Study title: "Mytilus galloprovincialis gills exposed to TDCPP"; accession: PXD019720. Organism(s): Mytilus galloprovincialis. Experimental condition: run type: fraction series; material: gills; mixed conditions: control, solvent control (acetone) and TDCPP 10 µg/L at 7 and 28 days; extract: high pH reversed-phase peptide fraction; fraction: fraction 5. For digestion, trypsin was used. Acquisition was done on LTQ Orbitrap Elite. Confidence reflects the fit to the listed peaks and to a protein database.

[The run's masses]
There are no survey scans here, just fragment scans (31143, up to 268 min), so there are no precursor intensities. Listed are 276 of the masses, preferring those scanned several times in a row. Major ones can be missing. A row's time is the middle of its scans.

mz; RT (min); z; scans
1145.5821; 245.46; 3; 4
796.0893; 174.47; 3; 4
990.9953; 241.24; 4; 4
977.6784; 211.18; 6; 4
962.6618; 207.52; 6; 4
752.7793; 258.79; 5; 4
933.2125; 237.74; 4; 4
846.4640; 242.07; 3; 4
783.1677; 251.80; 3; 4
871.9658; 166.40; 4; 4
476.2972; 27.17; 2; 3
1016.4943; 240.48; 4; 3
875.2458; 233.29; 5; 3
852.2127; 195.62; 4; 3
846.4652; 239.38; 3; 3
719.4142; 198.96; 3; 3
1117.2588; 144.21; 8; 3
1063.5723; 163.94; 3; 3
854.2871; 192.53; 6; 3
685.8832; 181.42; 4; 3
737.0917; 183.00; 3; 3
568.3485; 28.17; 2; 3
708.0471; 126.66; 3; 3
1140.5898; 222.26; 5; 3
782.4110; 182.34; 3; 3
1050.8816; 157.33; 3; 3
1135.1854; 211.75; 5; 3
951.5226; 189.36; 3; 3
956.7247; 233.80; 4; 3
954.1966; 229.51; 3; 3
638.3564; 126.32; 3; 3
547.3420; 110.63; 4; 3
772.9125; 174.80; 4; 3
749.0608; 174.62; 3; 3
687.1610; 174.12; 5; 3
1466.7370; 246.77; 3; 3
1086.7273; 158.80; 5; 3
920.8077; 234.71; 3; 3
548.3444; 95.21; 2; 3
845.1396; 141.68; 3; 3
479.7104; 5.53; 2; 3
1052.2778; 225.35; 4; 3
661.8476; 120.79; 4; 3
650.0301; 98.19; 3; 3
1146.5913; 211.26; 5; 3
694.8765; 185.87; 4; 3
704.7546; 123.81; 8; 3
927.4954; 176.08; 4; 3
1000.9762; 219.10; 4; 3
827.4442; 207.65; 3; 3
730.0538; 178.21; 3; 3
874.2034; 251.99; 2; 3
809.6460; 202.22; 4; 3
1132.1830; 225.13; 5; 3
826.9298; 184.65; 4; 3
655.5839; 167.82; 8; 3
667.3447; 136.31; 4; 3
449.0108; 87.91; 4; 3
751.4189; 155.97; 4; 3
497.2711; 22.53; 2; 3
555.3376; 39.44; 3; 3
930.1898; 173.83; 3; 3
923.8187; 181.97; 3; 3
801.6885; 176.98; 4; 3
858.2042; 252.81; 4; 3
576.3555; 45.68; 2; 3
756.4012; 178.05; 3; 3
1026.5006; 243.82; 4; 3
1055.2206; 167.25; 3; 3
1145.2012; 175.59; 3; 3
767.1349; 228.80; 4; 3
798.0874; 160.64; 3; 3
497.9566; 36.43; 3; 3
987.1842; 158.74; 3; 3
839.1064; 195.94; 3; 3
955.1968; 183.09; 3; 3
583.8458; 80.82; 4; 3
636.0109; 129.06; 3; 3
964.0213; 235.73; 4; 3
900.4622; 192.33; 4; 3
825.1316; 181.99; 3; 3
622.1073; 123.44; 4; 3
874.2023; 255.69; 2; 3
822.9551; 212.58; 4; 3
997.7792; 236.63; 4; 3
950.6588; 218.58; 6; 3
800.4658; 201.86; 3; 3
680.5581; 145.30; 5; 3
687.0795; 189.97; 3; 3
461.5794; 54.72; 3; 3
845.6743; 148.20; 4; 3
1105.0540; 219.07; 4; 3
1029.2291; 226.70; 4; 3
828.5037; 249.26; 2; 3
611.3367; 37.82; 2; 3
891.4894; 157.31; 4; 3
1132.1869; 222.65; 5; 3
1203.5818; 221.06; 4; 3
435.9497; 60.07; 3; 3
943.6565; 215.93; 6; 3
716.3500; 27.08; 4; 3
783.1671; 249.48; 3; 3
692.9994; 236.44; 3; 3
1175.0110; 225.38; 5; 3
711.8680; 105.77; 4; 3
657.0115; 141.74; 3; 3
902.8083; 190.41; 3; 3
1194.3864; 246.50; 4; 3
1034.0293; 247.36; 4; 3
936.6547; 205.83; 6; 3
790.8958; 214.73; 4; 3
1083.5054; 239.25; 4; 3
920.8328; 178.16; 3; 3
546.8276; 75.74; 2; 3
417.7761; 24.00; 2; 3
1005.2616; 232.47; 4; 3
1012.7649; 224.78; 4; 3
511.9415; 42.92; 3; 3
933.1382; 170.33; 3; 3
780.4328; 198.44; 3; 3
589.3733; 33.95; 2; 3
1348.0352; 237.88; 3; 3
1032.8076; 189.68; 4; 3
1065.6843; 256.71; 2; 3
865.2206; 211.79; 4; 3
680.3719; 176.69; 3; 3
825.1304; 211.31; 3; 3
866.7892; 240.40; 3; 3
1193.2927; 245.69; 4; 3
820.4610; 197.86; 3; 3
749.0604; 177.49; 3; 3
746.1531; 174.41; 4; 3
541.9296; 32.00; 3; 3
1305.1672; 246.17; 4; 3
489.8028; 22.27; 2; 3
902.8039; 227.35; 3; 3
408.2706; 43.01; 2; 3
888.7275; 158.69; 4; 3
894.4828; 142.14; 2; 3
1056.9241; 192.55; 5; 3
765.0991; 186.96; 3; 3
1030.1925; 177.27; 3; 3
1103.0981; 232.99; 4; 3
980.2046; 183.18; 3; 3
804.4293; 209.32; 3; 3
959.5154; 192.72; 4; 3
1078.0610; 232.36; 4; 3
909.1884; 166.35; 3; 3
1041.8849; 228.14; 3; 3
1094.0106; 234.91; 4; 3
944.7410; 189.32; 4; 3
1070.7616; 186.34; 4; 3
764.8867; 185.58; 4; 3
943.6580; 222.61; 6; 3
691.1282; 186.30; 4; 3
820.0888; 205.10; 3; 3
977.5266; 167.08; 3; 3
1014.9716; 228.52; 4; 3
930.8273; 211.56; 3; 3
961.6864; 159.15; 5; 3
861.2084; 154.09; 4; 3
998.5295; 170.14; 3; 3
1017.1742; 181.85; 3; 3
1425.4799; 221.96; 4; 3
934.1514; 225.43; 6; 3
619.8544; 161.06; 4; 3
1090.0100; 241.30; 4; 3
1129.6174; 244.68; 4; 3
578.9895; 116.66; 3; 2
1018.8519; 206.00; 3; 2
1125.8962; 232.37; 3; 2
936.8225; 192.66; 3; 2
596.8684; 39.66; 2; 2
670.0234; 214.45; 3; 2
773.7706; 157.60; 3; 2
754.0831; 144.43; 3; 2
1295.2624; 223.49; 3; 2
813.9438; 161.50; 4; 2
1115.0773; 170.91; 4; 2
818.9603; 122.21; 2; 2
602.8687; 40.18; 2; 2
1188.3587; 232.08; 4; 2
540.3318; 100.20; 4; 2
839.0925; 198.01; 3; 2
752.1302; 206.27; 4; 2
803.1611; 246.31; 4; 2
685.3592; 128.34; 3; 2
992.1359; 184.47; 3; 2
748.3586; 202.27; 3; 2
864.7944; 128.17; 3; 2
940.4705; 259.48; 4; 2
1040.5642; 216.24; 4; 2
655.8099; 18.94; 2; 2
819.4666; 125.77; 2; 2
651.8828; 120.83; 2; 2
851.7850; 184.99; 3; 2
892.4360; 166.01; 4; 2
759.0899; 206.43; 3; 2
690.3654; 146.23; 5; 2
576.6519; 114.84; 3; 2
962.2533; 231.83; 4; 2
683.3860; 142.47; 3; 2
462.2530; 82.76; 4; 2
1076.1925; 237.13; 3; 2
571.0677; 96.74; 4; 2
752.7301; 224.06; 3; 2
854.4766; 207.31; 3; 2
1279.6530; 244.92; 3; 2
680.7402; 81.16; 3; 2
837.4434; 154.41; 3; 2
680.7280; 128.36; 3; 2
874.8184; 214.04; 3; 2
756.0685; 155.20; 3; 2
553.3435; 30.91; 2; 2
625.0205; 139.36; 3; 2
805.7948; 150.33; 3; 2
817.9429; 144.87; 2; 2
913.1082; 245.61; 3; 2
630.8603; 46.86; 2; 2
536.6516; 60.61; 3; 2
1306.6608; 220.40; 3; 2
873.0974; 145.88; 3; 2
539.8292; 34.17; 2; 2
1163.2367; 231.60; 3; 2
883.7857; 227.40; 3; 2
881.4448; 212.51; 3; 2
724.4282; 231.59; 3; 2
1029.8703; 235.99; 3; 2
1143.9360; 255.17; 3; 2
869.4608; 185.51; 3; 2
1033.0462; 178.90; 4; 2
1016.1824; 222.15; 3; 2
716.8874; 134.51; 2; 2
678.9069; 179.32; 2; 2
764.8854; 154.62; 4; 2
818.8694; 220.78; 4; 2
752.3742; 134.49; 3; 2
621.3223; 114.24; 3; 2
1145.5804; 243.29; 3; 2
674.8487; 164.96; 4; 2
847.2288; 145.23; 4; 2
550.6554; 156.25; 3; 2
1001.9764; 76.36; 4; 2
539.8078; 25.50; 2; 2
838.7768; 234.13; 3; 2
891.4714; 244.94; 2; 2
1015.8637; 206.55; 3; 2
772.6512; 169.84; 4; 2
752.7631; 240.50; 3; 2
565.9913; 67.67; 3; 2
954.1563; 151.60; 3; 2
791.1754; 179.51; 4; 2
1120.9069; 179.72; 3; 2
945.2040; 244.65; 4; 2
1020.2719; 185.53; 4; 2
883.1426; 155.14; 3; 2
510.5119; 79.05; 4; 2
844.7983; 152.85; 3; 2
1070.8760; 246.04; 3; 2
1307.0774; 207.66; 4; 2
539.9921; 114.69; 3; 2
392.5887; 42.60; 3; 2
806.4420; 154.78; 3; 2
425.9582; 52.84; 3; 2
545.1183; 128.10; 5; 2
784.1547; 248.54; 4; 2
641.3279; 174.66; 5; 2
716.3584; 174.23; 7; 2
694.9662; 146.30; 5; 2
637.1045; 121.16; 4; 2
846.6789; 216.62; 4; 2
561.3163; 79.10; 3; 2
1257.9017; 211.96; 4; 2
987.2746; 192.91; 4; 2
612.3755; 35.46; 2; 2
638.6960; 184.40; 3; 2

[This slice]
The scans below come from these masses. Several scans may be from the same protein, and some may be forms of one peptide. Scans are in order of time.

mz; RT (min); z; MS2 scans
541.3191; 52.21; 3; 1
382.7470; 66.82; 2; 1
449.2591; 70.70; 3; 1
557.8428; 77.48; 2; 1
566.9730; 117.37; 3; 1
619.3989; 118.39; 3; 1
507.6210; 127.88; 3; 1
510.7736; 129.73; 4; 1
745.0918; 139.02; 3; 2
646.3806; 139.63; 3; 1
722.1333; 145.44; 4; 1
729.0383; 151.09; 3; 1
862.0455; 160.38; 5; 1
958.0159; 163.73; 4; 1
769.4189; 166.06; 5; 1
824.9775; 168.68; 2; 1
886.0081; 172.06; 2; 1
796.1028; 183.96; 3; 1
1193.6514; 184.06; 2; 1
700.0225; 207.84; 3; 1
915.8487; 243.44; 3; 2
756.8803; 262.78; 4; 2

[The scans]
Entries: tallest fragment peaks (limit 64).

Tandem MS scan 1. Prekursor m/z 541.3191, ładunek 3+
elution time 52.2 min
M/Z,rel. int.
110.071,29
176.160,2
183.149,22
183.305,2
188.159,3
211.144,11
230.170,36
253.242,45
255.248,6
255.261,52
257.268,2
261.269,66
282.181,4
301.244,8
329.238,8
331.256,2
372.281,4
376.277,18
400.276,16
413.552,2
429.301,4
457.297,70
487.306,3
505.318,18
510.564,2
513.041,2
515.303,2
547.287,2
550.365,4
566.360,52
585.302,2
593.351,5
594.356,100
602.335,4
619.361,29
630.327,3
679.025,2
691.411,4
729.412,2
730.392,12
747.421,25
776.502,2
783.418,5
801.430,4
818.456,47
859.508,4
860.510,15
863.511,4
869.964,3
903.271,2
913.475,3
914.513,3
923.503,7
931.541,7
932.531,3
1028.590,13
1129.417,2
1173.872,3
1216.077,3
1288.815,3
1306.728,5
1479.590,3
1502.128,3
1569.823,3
Leading candidate: [TMT6plex]-VAGHPLAQNEK[TMT6plex]
ID confidence: 99%
Explained peaks: 594.36 -> b4 | 457.30 -> b3 | 566.36 -> a4 | 818.46 -> y5 | 230.17 -> intact tag | 619.36 -> y3 | 110.07 -> imm H | 747.42 -> y4 | 183.15 -> PL-CO internal | 505.32 -> y2 | 376.28 -> y1 | 400.28 -> b2 | 1028.59 -> y7 | 730.39 -> y4-NH3 | 211.14 -> PL internal | 301.24 -> a1 | 329.24 -> b1 | 931.54 -> y6 | 691.41 -> b5 | 372.28 -> a2 | 602.34 -> y3-NH3 | 429.30 -> a3 | 282.18 -> PLA internal | 801.43 -> y5-NH3 | 914.51 -> y6-NH3 | 487.31 -> y2-H2O | 729.41 -> y4-H2O

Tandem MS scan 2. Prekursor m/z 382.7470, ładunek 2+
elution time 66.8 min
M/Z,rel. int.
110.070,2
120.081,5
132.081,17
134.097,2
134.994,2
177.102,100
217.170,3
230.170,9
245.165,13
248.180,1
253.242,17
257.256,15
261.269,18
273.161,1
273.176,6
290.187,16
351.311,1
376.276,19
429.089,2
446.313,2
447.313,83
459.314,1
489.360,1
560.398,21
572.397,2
Leading candidate: no reliable match

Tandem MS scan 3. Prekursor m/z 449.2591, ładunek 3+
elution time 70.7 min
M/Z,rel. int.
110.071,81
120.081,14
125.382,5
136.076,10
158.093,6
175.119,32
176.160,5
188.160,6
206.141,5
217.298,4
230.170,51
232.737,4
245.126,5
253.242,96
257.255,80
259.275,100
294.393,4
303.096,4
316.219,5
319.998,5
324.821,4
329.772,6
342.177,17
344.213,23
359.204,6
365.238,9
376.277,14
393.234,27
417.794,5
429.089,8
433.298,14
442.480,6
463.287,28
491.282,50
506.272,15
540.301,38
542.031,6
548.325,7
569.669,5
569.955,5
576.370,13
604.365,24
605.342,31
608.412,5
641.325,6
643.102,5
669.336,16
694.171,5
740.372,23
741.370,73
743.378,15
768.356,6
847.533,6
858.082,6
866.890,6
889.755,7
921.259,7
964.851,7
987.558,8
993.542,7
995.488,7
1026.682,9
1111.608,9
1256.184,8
Leading candidate: [TMT6plex]-NFLHGDGK[TMT6plex]
ID confidence: 99%
Explained peaks: 110.07 -> imm H | 230.17 -> intact tag | 491.28 -> b2 | 605.34 -> y4 | 463.29 -> a2 | 604.37 -> b3 | 344.21 -> b1 | 120.08 -> imm F | 433.30 -> y2 | 376.28 -> y1 | 576.37 -> a3 | 548.33 -> y3 | 316.22 -> a1

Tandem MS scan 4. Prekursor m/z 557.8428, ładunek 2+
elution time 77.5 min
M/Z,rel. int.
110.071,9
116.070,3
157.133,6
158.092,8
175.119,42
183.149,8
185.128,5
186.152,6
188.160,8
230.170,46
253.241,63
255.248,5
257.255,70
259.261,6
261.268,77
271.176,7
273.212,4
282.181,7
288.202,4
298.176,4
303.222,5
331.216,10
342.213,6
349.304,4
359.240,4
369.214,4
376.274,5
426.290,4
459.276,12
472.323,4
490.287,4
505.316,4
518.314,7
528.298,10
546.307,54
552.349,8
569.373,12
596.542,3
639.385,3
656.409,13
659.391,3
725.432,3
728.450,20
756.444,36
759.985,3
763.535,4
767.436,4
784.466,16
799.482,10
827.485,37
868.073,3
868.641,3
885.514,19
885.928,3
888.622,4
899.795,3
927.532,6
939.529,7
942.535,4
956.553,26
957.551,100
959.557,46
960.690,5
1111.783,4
Leading candidate: [TMT6plex]-TQSPIALR
ID confidence: 99%
Explained peaks: 546.31 -> b3 | 230.17 -> intact tag | 175.12 -> y1 | 827.49 -> b6 | 756.44 -> b5 | 728.45 -> a5 | 784.47 -> y7 | 656.41 -> y6 | 569.37 -> y5 | 459.28 -> b2 | 799.48 -> a6 | 528.30 -> b3-H2O | 331.22 -> b1 | 158.09 -> y1-NH3 | 552.35 -> y5-NH3 | 282.18 -> PIA internal | 518.31 -> a3 | 271.18 -> y2-NH3 | 342.21 -> y3-NH3 | 303.22 -> a1 | 472.32 -> y4 | 359.24 -> y3 | 288.20 -> y2 | 767.44 -> y7-NH3 | 369.21 -> SPIA internal | 298.18 -> SPI internal | 639.39 -> y6-NH3

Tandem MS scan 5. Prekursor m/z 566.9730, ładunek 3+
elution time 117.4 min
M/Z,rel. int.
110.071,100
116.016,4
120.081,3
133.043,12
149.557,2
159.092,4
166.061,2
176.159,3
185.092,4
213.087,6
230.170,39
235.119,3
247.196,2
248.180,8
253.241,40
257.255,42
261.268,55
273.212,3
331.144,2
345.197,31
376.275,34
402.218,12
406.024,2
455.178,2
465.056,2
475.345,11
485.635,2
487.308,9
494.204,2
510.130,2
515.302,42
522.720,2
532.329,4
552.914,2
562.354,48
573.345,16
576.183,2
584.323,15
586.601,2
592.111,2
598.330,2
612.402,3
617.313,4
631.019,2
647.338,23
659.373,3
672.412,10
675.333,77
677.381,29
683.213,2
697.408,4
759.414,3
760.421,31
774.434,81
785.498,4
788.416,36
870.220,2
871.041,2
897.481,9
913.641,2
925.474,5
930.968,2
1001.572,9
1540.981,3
Leading candidate: [TMT6plex]-N[Deamidated]GIC[Carbamidomethyl]LHPDWK[TMT6plex]
ID confidence: 99%
Explained peaks: 110.07 -> imm H | 774.43 -> y4 | 675.33 -> b4 | 562.35 -> y2 | 515.30 -> b3 | 230.17 -> intact tag | 788.42 -> b5 | 376.28 -> y1 | 345.20 -> b1 | 760.42 -> a5 | 677.38 -> y3 | 647.34 -> a4 | 402.22 -> b2 | 133.04 -> imm C(cam) | 487.31 -> a3 | 897.48 -> a6 | 213.09 -> PD internal | 925.47 -> b6 | 185.09 -> PD-CO internal | 159.09 -> imm W | 235.12 -> HP internal | 659.37 -> y3-H2O | 331.14 -> GIC[Carbamidomethyl] internal

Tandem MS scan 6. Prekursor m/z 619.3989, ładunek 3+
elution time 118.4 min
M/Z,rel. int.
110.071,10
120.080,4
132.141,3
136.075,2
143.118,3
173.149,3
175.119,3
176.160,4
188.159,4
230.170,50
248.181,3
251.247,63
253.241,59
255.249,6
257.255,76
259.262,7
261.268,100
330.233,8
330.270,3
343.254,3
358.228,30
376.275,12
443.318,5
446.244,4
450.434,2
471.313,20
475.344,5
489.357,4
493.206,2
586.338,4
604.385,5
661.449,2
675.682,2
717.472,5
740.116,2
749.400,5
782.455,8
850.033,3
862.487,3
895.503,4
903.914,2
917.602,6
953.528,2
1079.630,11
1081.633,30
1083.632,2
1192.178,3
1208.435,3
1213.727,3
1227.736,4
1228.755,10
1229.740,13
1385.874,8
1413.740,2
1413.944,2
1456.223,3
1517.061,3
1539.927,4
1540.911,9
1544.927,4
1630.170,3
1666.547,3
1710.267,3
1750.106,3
Leading candidate: [TMT6plex]-QIPVDK[TMT6plex]LEVK[TMT6plex]
ID confidence: 99%
Explained peaks: 230.17 -> intact tag | 358.23 -> b1 | 471.31 -> b2 | 376.28 -> y1 | 330.23 -> a1 | 782.46 -> b5 | 1385.87 -> y8 | 475.34 -> y2 | 604.39 -> y3 | 443.32 -> a2 | 717.47 -> y4

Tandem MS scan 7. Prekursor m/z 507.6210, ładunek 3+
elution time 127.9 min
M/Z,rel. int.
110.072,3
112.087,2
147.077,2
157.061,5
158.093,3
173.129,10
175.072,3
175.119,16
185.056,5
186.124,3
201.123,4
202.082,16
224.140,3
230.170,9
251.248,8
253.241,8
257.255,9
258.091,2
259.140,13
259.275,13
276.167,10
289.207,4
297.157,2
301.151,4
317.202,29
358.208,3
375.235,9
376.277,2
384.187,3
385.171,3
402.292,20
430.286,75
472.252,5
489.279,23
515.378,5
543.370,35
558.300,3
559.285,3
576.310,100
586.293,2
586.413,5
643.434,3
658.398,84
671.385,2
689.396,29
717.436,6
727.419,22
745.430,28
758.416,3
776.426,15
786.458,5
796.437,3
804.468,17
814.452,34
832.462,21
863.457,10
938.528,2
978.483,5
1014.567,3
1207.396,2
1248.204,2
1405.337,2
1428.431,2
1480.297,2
Leading candidate: [TMT6plex]-SILDSSLSNVTR
ID confidence: 99%
Explained peaks: 576.31 -> y5 | 658.40 -> b4 | 430.29 -> b2 | 543.37 -> b3 | 814.45 -> b6-H2O | 317.20 -> b1 | 689.40 -> y6 | 745.43 -> b5 | 489.28 -> y4 | 727.42 -> b5-H2O | 832.46 -> b6 | 402.29 -> a2 | 804.47 -> a6 | 202.08 -> SN internal | 175.12 -> y1 | 776.43 -> y7 | 259.14 -> y2-NH3 | 173.13 -> SL-CO internal | 863.46 -> y8 | 276.17 -> y2 | 375.24 -> y3 | 230.17 -> intact tag | 717.44 -> a5 | 157.06 -> SS-H2O internal | 515.38 -> a3 | 472.25 -> y4-NH3 | 978.48 -> y9 | 289.21 -> a1 | 201.12 -> SL internal | 301.15 -> SNV internal | 558.30 -> y5-H2O | 559.29 -> y5-NH3 | 758.42 -> y7-H2O | 158.09 -> y1-NH3 | 1014.57 -> b8-H2O | 175.07 -> SS internal | 358.21 -> y3-NH3 | 671.39 -> y6-H2O | 112.09 -> imm R-NH3 | 147.08 -> SS-CO internal

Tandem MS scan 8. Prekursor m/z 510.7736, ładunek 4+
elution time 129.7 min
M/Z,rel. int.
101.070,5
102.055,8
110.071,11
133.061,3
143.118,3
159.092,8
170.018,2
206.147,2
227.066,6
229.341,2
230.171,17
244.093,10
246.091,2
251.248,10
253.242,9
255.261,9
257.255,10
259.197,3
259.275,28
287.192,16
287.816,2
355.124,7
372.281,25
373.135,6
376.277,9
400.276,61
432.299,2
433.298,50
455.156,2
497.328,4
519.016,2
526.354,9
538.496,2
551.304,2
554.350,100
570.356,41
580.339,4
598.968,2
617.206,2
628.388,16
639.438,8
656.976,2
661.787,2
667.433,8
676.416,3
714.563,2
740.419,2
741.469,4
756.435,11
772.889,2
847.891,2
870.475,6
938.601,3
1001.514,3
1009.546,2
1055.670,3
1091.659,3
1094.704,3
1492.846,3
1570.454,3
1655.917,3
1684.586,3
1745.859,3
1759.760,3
Leading candidate: not identified

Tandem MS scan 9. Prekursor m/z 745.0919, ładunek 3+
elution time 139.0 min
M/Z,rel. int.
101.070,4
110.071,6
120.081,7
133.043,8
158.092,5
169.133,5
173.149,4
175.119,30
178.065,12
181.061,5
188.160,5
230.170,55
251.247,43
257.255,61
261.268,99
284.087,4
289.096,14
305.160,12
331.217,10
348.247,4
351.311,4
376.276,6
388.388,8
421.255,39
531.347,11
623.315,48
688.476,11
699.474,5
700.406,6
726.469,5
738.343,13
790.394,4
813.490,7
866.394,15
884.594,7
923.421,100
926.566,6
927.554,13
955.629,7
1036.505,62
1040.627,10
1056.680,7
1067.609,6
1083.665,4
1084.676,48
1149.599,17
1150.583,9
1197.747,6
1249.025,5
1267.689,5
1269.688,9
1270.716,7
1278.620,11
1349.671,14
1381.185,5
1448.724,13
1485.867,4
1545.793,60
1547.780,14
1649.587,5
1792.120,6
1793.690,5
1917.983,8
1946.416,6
Leading candidate: [TMT6plex]-TK[TMT6plex]PVAEIIGQDSDVFR
ID confidence: 99%
Explained peaks: 923.42 -> y8 | 1036.51 -> y9 | 1545.79 -> y14 | 230.17 -> intact tag | 623.32 -> y5 | 1084.68 -> b6 | 421.26 -> y3 | 175.12 -> y1 | 1149.60 -> y10 | 866.39 -> y7 | 1349.67 -> y12 | 1448.72 -> y13 | 738.34 -> y6 | 305.16 -> y2-NH3 | 1278.62 -> y11 | 688.48 -> b2 | 331.22 -> b1 | 120.08 -> imm F | 955.63 -> b5 | 884.59 -> b4 | 1056.68 -> a6 | 1197.75 -> b7 | 158.09 -> y1-NH3 | 101.07 -> imm Q

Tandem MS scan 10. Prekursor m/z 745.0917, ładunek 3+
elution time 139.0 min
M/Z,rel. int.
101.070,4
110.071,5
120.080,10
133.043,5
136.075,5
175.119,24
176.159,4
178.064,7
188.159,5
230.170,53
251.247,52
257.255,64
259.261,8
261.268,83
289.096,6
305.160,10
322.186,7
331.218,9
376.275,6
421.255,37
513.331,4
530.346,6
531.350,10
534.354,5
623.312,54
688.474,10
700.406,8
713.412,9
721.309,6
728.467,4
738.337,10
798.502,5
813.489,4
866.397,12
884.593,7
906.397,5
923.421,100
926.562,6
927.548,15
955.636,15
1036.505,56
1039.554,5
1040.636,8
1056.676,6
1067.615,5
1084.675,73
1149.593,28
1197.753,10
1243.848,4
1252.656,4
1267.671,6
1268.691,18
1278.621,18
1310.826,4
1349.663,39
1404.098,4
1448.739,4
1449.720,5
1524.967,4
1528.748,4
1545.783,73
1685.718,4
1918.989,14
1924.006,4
Same precursor as scan 9 and at about the same time. Shared peaks include scan 9's y7, y8, y9, y10, y11, y12, y13 and y14.
Leading candidate: [TMT6plex]-TK[TMT6plex]PVAEIIGQDSDVFR
ID confidence: 99%
Explained peaks: 923.42 -> y8 | 1545.78 -> y14 | 1084.68 -> b6 | 1036.51 -> y9 | 623.31 -> y5 | 230.17 -> intact tag | 1349.66 -> y12 | 421.26 -> y3 | 1149.59 -> y10 | 175.12 -> y1 | 1278.62 -> y11 | 955.64 -> b5 | 866.40 -> y7 | 305.16 -> y2-NH3 | 1197.75 -> b7 | 738.34 -> y6 | 688.47 -> b2 | 120.08 -> imm F | 331.22 -> b1 | 884.59 -> b4 | 322.19 -> y2 | 1056.68 -> a6 | 721.31 -> y6-NH3 | 906.40 -> y8-NH3 | 1528.75 -> y14-NH3 | 101.07 -> imm Q | 1310.83 -> b8 | 1448.74 -> y13

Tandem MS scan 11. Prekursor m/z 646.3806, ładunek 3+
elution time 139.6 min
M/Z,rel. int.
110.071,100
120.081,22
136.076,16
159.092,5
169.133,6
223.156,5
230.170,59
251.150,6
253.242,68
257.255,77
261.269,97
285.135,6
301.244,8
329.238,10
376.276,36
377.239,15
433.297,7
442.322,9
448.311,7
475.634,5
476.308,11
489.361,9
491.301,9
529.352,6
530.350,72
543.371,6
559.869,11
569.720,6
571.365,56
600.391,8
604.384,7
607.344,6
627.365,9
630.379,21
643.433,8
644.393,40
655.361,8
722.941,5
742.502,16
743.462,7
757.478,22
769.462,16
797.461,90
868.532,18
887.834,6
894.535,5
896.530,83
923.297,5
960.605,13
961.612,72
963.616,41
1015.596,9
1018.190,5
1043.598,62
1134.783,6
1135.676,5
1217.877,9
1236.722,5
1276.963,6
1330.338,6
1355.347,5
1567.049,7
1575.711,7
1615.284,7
Leading candidate: [TMT6plex]-VLEPEVFHLNPGK[TMT6plex]
ID confidence: 99%
Explained peaks: 110.07 -> imm H | 797.46 -> b5 | 896.53 -> b6 | 530.35 -> y3 | 1043.60 -> b7 | 230.17 -> intact tag | 571.37 -> b3 | 644.39 -> y4 | 376.28 -> y1 | 120.08 -> imm F | 757.48 -> y5 | 868.53 -> a6 | 769.46 -> a5 | 329.24 -> b1 | 1015.60 -> a7 | 627.37 -> y4-NH3 | 442.32 -> b2 | 301.24 -> a1 | 433.30 -> y2 | 285.14 -> FH internal | 251.15 -> HL internal | 543.37 -> a3 | 894.54 -> y6 | 223.16 -> HL-CO internal

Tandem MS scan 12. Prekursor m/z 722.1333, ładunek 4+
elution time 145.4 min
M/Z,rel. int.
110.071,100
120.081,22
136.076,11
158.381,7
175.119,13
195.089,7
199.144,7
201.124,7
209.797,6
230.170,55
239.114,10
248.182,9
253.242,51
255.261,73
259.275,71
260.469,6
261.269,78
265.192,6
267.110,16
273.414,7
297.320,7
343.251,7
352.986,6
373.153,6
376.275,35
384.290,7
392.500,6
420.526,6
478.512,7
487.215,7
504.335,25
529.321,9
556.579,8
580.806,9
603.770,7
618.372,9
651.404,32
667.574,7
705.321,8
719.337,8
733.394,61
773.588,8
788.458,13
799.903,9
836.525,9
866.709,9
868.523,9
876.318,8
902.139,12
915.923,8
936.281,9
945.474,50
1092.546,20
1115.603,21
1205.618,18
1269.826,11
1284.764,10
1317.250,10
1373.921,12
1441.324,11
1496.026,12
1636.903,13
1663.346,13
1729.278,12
Leading candidate: [TMT6plex]-STLSDPDFLHESIVPTEHFQK[TMT6plex]
ID confidence: 99%
Explained peaks: 110.07 -> imm H | 733.39 -> b5 | 230.17 -> intact tag | 945.47 -> b7 | 376.28 -> y1 | 651.40 -> y3 | 504.34 -> y2 | 120.08 -> imm F | 1115.60 -> y7 | 1092.55 -> b8 | 1205.62 -> b9 | 788.46 -> y4 | 618.37 -> b4

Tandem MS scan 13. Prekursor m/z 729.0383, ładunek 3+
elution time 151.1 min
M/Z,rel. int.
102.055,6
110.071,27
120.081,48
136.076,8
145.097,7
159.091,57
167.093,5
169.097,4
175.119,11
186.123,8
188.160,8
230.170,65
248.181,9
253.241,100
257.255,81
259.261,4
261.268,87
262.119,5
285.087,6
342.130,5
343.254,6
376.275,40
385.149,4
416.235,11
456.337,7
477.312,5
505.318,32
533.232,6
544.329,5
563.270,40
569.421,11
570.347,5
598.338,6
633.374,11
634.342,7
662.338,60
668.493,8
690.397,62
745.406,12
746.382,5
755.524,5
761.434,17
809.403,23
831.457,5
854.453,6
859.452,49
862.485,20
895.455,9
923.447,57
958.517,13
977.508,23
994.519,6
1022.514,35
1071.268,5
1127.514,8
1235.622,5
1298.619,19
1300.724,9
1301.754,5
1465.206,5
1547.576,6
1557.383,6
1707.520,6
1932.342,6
Leading candidate: [TMT6plex]-GEM[Oxidation]VFNVWDTAGQEK[TMT6plex]
ID confidence: 99%
Explained peaks: 230.17 -> intact tag | 690.40 -> y4 | 662.34 -> b4 | 923.45 -> b6 | 159.09 -> imm W | 859.45 -> b6-CH4SO | 120.08 -> imm F | 376.28 -> y1 | 563.27 -> b3 | 1022.51 -> b7 | 505.32 -> y2 | 809.40 -> b5 | 977.51 -> y7 | 862.49 -> y6 | 761.43 -> y5 | 958.52 -> b7-CH4SO | 745.41 -> b5-CH4SO | 416.24 -> b2 | 633.37 -> y3 | 895.46 -> a6 | 634.34 -> a4 | 598.34 -> b4-CH4SO | 102.06 -> imm E | 994.52 -> a7 | 262.12 -> FN internal

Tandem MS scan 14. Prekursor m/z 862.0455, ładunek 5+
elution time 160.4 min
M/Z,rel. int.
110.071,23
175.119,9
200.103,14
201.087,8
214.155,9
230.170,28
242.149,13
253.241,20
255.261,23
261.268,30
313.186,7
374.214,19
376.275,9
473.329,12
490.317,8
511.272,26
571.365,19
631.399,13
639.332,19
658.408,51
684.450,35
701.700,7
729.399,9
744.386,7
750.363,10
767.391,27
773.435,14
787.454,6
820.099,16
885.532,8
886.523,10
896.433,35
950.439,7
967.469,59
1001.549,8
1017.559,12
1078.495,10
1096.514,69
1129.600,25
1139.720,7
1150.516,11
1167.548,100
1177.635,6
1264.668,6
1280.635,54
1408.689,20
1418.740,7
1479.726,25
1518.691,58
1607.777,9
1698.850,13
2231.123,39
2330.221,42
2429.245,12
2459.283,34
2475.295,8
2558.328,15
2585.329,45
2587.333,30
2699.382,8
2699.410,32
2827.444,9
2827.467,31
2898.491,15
Leading candidate: [TMT6plex]-SLARLDEDNC[Carbamidomethyl]DLNK[TMT6plex]QVQQLQAQLAEAEQQHAQR
ID confidence: 99%
Explained peaks: 1167.55 -> y10 | 1096.51 -> y9 | 967.47 -> y8 | 1518.69 -> b11 | 1280.64 -> y11 | 2330.22 -> b16 | 2231.12 -> b15 | 896.43 -> y7 | 2699.41 -> b19 | 2827.47 -> b20 | 230.17 -> intact tag | 767.39 -> y6 | 511.27 -> y4 | 1129.60 -> b8 | 1479.73 -> y13 | 110.07 -> imm H | 1408.69 -> y12 | 639.33 -> y5 | 374.21 -> y3 | 820.10 -> b17+++ | 2898.49 -> b21 | 200.10 -> QA internal | 242.15 -> QL internal | 473.33 -> a3 | 1150.52 -> y10-NH3 | 1078.50 -> y9-H2O | 750.36 -> y6-NH3 | 214.16 -> QL-CO internal | 1607.78 -> y14 | 175.12 -> y1 | 201.09 -> AE internal | 885.53 -> b6 | 313.19 -> LQA internal | 701.70 -> b14+++ | 950.44 -> y8-NH3 | 744.39 -> b15+++

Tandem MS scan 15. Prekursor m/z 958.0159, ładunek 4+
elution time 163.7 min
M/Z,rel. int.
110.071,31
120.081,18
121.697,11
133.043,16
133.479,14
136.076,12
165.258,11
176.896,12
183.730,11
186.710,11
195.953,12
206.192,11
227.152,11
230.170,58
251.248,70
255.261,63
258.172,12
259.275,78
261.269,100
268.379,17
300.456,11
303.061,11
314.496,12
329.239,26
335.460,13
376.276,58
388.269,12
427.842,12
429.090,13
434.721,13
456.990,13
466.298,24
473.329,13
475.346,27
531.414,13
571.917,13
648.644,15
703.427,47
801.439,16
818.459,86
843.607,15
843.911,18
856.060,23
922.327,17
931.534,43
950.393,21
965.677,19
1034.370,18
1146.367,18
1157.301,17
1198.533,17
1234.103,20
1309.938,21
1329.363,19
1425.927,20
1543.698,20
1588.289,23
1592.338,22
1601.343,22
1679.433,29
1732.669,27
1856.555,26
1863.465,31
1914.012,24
Leading candidate: [TMT6plex]-VHPDTK[TMT6plex]PATVDSSQIVQC[Carbamidomethyl]LDFTLDNNVK[TMT6plex]
ID confidence: 90%
Explained peaks: 818.46 -> y5 | 230.17 -> intact tag | 376.28 -> y1 | 703.43 -> y4 | 931.53 -> y6 | 110.07 -> imm H | 475.35 -> y2 | 329.24 -> b1 | 466.30 -> b2 | 120.08 -> imm F | 133.04 -> imm C(cam) | 801.44 -> y5-NH3

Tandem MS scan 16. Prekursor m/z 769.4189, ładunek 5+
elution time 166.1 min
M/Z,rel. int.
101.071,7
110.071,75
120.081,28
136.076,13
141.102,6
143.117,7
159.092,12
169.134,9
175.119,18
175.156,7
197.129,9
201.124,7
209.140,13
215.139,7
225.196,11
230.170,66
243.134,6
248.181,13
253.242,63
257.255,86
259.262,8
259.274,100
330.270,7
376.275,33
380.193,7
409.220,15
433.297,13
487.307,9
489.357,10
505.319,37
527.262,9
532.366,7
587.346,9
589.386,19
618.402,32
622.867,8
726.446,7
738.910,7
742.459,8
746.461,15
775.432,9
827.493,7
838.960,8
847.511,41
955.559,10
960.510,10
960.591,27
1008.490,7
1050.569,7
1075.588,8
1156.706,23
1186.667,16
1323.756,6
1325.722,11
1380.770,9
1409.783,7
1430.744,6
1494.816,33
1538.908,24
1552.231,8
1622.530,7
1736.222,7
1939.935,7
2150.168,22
Leading candidate: [TMT6plex]-K[TMT6plex]QTLEDAYSPPANFLEIDIADPQTHGVGK[TMT6plex] isolated at M+1
ID confidence: 90%
Explained peaks: 110.07 -> imm H | 230.17 -> intact tag | 1494.82 -> b9 | 376.28 -> y1 | 120.08 -> imm F | 589.39 -> y4 | 433.30 -> y2 | 136.08 -> imm Y | 955.56 -> y7 | 587.35 -> b6++ | 527.26 -> PPANF internal | 622.87 -> b7++ | 827.49 -> y6 | 738.91 -> b9-H2O++ | 726.45 -> y5 | 101.07 -> imm Q | 380.19 -> PPAN internal | 532.37 -> y3

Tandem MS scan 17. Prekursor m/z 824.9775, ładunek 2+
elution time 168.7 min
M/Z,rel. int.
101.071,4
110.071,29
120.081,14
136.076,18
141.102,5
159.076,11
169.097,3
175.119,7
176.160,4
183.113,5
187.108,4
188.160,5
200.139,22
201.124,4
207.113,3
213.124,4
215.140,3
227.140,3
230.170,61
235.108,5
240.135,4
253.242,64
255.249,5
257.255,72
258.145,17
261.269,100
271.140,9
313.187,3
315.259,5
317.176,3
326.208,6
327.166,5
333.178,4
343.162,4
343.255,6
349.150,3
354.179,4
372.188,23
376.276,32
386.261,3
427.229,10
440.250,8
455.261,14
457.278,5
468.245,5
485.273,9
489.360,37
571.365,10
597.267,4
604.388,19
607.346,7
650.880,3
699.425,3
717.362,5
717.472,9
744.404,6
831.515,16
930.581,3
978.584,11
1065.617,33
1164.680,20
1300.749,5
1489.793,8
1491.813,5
Leading candidate: TGVNIVSFNIDIK[TMT6plex]
ID confidence: 99%
Explained peaks: 230.17 -> intact tag | 489.36 -> y2 | 1065.62 -> y7 | 376.28 -> y1 | 372.19 -> b4 | 1164.68 -> y8 | 604.39 -> y3 | 258.15 -> b3 | 831.52 -> y5 | 120.08 -> imm F | 978.58 -> y6 | 159.08 -> b2 | 717.47 -> y4 | 271.14 -> GVN internal | 485.27 -> b5 | 457.28 -> a5 | 468.25 -> b5-NH3 | 240.14 -> b3-H2O | 343.16 -> NID internal | 354.18 -> b4-H2O | 349.15 -> SFN internal

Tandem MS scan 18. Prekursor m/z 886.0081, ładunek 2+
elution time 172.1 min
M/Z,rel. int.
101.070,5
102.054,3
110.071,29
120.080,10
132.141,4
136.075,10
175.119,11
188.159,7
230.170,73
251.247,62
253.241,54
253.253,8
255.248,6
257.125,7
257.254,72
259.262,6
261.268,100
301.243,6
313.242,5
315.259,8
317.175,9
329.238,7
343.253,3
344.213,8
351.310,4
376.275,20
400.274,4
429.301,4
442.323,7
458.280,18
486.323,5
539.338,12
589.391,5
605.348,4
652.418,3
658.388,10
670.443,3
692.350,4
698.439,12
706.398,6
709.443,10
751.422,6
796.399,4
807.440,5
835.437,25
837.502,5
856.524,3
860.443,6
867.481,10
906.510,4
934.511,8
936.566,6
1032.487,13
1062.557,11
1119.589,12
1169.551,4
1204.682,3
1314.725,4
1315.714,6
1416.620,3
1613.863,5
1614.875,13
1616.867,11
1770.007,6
Leading candidate: [TMT6plex]-IDFTEVQGLYK[TMT6plex]
ID confidence: 99%
Explained peaks: 230.17 -> intact tag | 835.44 -> b5 | 376.28 -> y1 | 458.28 -> b2 | 539.34 -> y2 | 1119.59 -> b8 | 1062.56 -> b7 | 120.08 -> imm F | 709.44 -> y4 | 136.08 -> imm Y | 934.51 -> b6 | 315.26 -> a1 | 706.40 -> b4 | 936.57 -> y6 | 837.50 -> y5 | 101.07 -> imm Q | 807.44 -> a5 | 906.51 -> a6 | 605.35 -> b3 | 102.05 -> imm E | 343.25 -> b1 | 652.42 -> y3

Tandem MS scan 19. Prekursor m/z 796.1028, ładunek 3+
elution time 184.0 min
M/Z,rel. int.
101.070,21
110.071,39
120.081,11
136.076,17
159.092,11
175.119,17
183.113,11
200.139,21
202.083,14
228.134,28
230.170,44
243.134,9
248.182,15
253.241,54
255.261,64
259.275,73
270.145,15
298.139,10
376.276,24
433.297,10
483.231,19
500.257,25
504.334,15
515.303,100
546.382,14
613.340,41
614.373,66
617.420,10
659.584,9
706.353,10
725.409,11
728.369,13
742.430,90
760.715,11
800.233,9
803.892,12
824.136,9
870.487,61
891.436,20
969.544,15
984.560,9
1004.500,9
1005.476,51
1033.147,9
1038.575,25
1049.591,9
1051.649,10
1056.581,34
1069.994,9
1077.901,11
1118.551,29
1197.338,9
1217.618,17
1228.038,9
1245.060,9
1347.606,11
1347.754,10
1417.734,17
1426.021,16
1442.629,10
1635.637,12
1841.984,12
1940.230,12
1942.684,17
Leading candidate: [TMT6plex]-GIDVQQVSLVINYDLPNNR
ID confidence: 99%
Explained peaks: 515.30 -> b3 | 742.43 -> b5 | 614.37 -> b4 | 870.49 -> b6 | 1005.48 -> y8 | 230.17 -> intact tag | 613.34 -> y5 | 1056.58 -> b8 | 1118.55 -> y9 | 228.13 -> VQ internal | 500.26 -> y4 | 1038.58 -> b8-H2O | 200.14 -> VQ-CO internal | 101.07 -> imm Q | 891.44 -> y7 | 483.23 -> y4-NH3 | 1417.73 -> y12 | 1217.62 -> y10 | 175.12 -> y1 | 136.08 -> imm Y | 969.54 -> b7 | 728.37 -> y6 | 725.41 -> b5-NH3

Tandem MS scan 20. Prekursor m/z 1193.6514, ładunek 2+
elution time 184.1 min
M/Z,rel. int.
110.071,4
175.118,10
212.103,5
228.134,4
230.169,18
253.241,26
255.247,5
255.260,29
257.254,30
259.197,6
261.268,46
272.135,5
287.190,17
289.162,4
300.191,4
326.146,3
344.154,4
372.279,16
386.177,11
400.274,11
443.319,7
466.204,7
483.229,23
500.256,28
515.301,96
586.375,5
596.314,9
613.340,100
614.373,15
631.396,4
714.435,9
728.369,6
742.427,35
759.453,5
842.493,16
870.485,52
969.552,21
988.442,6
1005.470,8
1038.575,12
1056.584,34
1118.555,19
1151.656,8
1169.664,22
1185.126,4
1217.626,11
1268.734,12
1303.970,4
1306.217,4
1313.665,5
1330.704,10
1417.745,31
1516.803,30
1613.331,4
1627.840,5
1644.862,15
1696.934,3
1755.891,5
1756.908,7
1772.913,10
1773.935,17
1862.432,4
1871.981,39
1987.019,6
The same neutral mass as scan 19, in a different charge state and at about the same time. The peaks in common include that scan's y1, y4, y5, y6, y8, y9, y10 and y12.
Leading candidate: [TMT6plex]-GIDVQQVSLVINYDLPNNR
ID confidence: 99%
Explained peaks: 613.34 -> y5 | 515.30 -> b3 | 870.49 -> b6 | 1871.98 -> y16 | 742.43 -> b5 | 1056.58 -> b8 | 1417.75 -> y12 | 1516.80 -> y13 | 500.26 -> y4 | 483.23 -> y4-NH3 | 1169.66 -> b9 | 969.55 -> b7 | 1118.56 -> y9 | 230.17 -> intact tag | 287.19 -> b1 | 1773.94 -> b14 | 842.49 -> a6 | 372.28 -> a2 | 1644.86 -> y14 | 614.37 -> b4 | 1268.73 -> b10 | 1038.58 -> b8-H2O | 400.27 -> b2 | 386.18 -> y3-NH3 | 1217.63 -> y10 | 1330.70 -> y11 | 175.12 -> y1 | 1772.91 -> y15 | 714.44 -> a5 | 596.31 -> y5-NH3 | 1005.47 -> y8 | 1151.66 -> b9-H2O | 1756.91 -> y15-NH3 isotope | 259.20 -> a1 | 988.44 -> y8-NH3 | 1987.02 -> y17 | 728.37 -> y6 | 212.10 -> PN internal | 1755.89 -> y15-NH3 | 1627.84 -> y14-NH3 | 586.38 -> a4 | 272.14 -> y2-NH3 | 1185.13 -> prec-NH3++ | 228.13 -> VQ internal | 300.19 -> VSL internal | 289.16 -> y2 | 326.15 -> PNN internal

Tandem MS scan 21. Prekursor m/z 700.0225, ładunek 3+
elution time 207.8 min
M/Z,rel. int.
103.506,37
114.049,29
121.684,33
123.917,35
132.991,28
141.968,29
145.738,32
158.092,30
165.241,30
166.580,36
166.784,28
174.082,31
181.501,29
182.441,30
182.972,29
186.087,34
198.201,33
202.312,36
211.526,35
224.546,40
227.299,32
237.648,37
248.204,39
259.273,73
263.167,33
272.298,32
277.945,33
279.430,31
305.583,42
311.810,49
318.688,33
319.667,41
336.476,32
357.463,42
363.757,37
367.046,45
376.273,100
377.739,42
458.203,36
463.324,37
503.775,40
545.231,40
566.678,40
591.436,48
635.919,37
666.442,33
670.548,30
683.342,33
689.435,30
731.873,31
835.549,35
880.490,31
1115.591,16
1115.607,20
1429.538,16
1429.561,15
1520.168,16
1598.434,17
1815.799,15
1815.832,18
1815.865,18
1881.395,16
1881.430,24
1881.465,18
Leading candidate: none found

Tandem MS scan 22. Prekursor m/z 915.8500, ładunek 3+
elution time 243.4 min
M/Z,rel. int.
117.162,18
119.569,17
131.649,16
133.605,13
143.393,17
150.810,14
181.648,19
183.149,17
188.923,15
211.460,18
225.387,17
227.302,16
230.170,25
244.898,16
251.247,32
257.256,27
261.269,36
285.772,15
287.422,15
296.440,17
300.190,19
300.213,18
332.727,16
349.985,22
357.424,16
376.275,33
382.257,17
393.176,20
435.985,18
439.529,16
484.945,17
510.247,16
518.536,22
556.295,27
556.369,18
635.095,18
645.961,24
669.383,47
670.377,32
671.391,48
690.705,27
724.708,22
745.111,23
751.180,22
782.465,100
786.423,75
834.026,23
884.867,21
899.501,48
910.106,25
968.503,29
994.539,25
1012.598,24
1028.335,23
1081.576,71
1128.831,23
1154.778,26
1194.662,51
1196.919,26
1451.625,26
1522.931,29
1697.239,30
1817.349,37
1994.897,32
Leading candidate: [TMT6plex]-YYILPDSLPLDTLLIDDT[Dehydrated]PK[TMT6plex]
ID confidence: 85%
Alternative assignments: anything else (prob. 15%)
Explained peaks: 782.47 -> b4 | 786.42 -> y5 | 1081.58 -> b7 | 1194.66 -> b8 | 671.39 -> y4 | 899.50 -> y6 | 669.38 -> b3 | 376.28 -> y1 | 556.30 -> b2 | 994.54 -> b6 | 230.17 -> intact tag | 1012.60 -> y7 | 556.37 -> y3

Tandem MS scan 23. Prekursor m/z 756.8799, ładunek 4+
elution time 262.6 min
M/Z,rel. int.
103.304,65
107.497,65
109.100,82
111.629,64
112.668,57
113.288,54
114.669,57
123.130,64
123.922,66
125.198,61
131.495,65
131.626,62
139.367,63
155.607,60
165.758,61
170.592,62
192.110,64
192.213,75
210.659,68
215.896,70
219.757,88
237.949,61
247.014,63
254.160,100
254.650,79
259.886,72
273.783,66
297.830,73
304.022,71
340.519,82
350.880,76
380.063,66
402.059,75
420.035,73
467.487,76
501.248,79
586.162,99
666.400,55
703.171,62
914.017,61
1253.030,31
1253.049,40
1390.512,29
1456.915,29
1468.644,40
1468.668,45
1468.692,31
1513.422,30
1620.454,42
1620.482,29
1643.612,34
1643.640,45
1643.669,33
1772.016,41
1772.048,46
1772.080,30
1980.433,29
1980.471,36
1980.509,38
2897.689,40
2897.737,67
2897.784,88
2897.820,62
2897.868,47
Leading candidate: unidentified

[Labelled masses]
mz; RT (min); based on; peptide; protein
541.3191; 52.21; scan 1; [TMT6plex]-VAGHPLAQNEK[TMT6plex]; Sorting nexin-3 (A0A8B6CN16)
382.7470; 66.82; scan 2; unknown; -
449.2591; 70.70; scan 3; [TMT6plex]-NFLHGDGK[TMT6plex]; Carnitine O-palmitoyltransferase 2 (A0A8B6EIF1)
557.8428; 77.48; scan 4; [TMT6plex]-TQSPIALR; Rootletin (A0A8B6DSH5)
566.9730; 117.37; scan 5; [TMT6plex]-N[Deamidated]GIC[Carbamidomethyl]LHPDWK[TMT6plex]; CUB domain-containing protein (A0A8B6EFL6)
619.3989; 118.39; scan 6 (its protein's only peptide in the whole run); [TMT6plex]-QIPVDK[TMT6plex]LEVK[TMT6plex]; Eukaryotic translation initiation factor 3 subunit B (A0A8B6GEQ8) (rests on one peptide)
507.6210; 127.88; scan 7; [TMT6plex]-SILDSSLSNVTR; Rootletin (A0A8B6DSH5)
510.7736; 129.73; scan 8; unknown; -
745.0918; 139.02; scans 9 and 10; [TMT6plex]-TK[TMT6plex]PVAEIIGQDSDVFR; Protocadherin Fat 4 (A0A8B6E396) (or a close relative)
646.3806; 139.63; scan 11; [TMT6plex]-VLEPEVFHLNPGK[TMT6plex]; Carnitine O-palmitoyltransferase 2 (A0A8B6EIF1)
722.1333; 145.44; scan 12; [TMT6plex]-STLSDPDFLHESIVPTEHFQK[TMT6plex]; Carnitine O-palmitoyltransferase 2 (A0A8B6EIF1)
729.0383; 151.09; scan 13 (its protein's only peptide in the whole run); [TMT6plex]-GEM[Oxidation]VFNVWDTAGQEK[TMT6plex]; GTP-binding nuclear protein (A0A140H125) (rests on one peptide)
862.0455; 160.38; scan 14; [TMT6plex]-SLARLDEDNC[Carbamidomethyl]DLNK[TMT6plex]QVQQLQAQLAEAEQQHAQR; Rootletin (A0A8B6DSH5)
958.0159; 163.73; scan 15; [TMT6plex]-VHPDTK[TMT6plex]PATVDSSQIVQC[Carbamidomethyl]LDFTLDNNVK[TMT6plex]; Carnitine O-palmitoyltransferase 2 (A0A8B6EIF1)
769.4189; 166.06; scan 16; [TMT6plex]-K[TMT6plex]QTLEDAYSPPANFLEIDIADPQTHGVGK[TMT6plex] isolated at M+1; Sorting nexin-3 (A0A8B6CN16)
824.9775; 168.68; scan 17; TGVNIVSFNIDIK[TMT6plex]; CUB domain-containing protein (A0A8B6EFL6)
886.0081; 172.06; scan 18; [TMT6plex]-IDFTEVQGLYK[TMT6plex]; Protocadherin Fat 4 (A0A8B6E396)
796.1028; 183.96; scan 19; [TMT6plex]-GIDVQQVSLVINYDLPNNR; RNA helicase (A0A8B6CGZ2)
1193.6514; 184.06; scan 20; [TMT6plex]-GIDVQQVSLVINYDLPNNR; RNA helicase (A0A8B6CGZ2)
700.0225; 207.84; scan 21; unknown; -
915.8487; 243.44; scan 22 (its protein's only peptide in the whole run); [TMT6plex]-YYILPDSLPLDTLLIDDT[Dehydrated]PK[TMT6plex]; Small nuclear ribonucleoprotein Sm D1 (A0A8B6FAI5) (rests on one peptide)
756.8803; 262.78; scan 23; unknown; -

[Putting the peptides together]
- Scans 1 and 16: 2 peptides of Sorting nexin-3 (MGAL_10B035905, A0A8B6CN16). These scans cover residues 15-43 and 129-139 of its 162 residues.
- Scans 3, 11, 12 and 15: 4 peptides of Carnitine O-palmitoyltransferase 2 (MGAL_10B052332, A0A8B6EIF1). These scans cover residues 39-59, 182-194, 353-360 and 409-436 of its 671 residues.
- Scans 4, 7 and 14: 3 peptides of Rootletin (MGAL_10B045041, A0A8B6DSH5). These scans cover residues 9-41, 122-133 and 189-196 of its 201 residues.
- Scans 5 and 17: 2 peptides of CUB domain-containing protein (MGAL_10B092198, A0A8B6EFL6). These scans cover residues 577-589 and 667-676 of its 748 residues.
- Scans 9, 10 and 18: 2 peptides of Protocadherin Fat 4 (MGAL_10B034326, A0A8B6E396). These scans cover residues 116-142 of its 1910 residues. 1 of the peptides could also come from a close relative.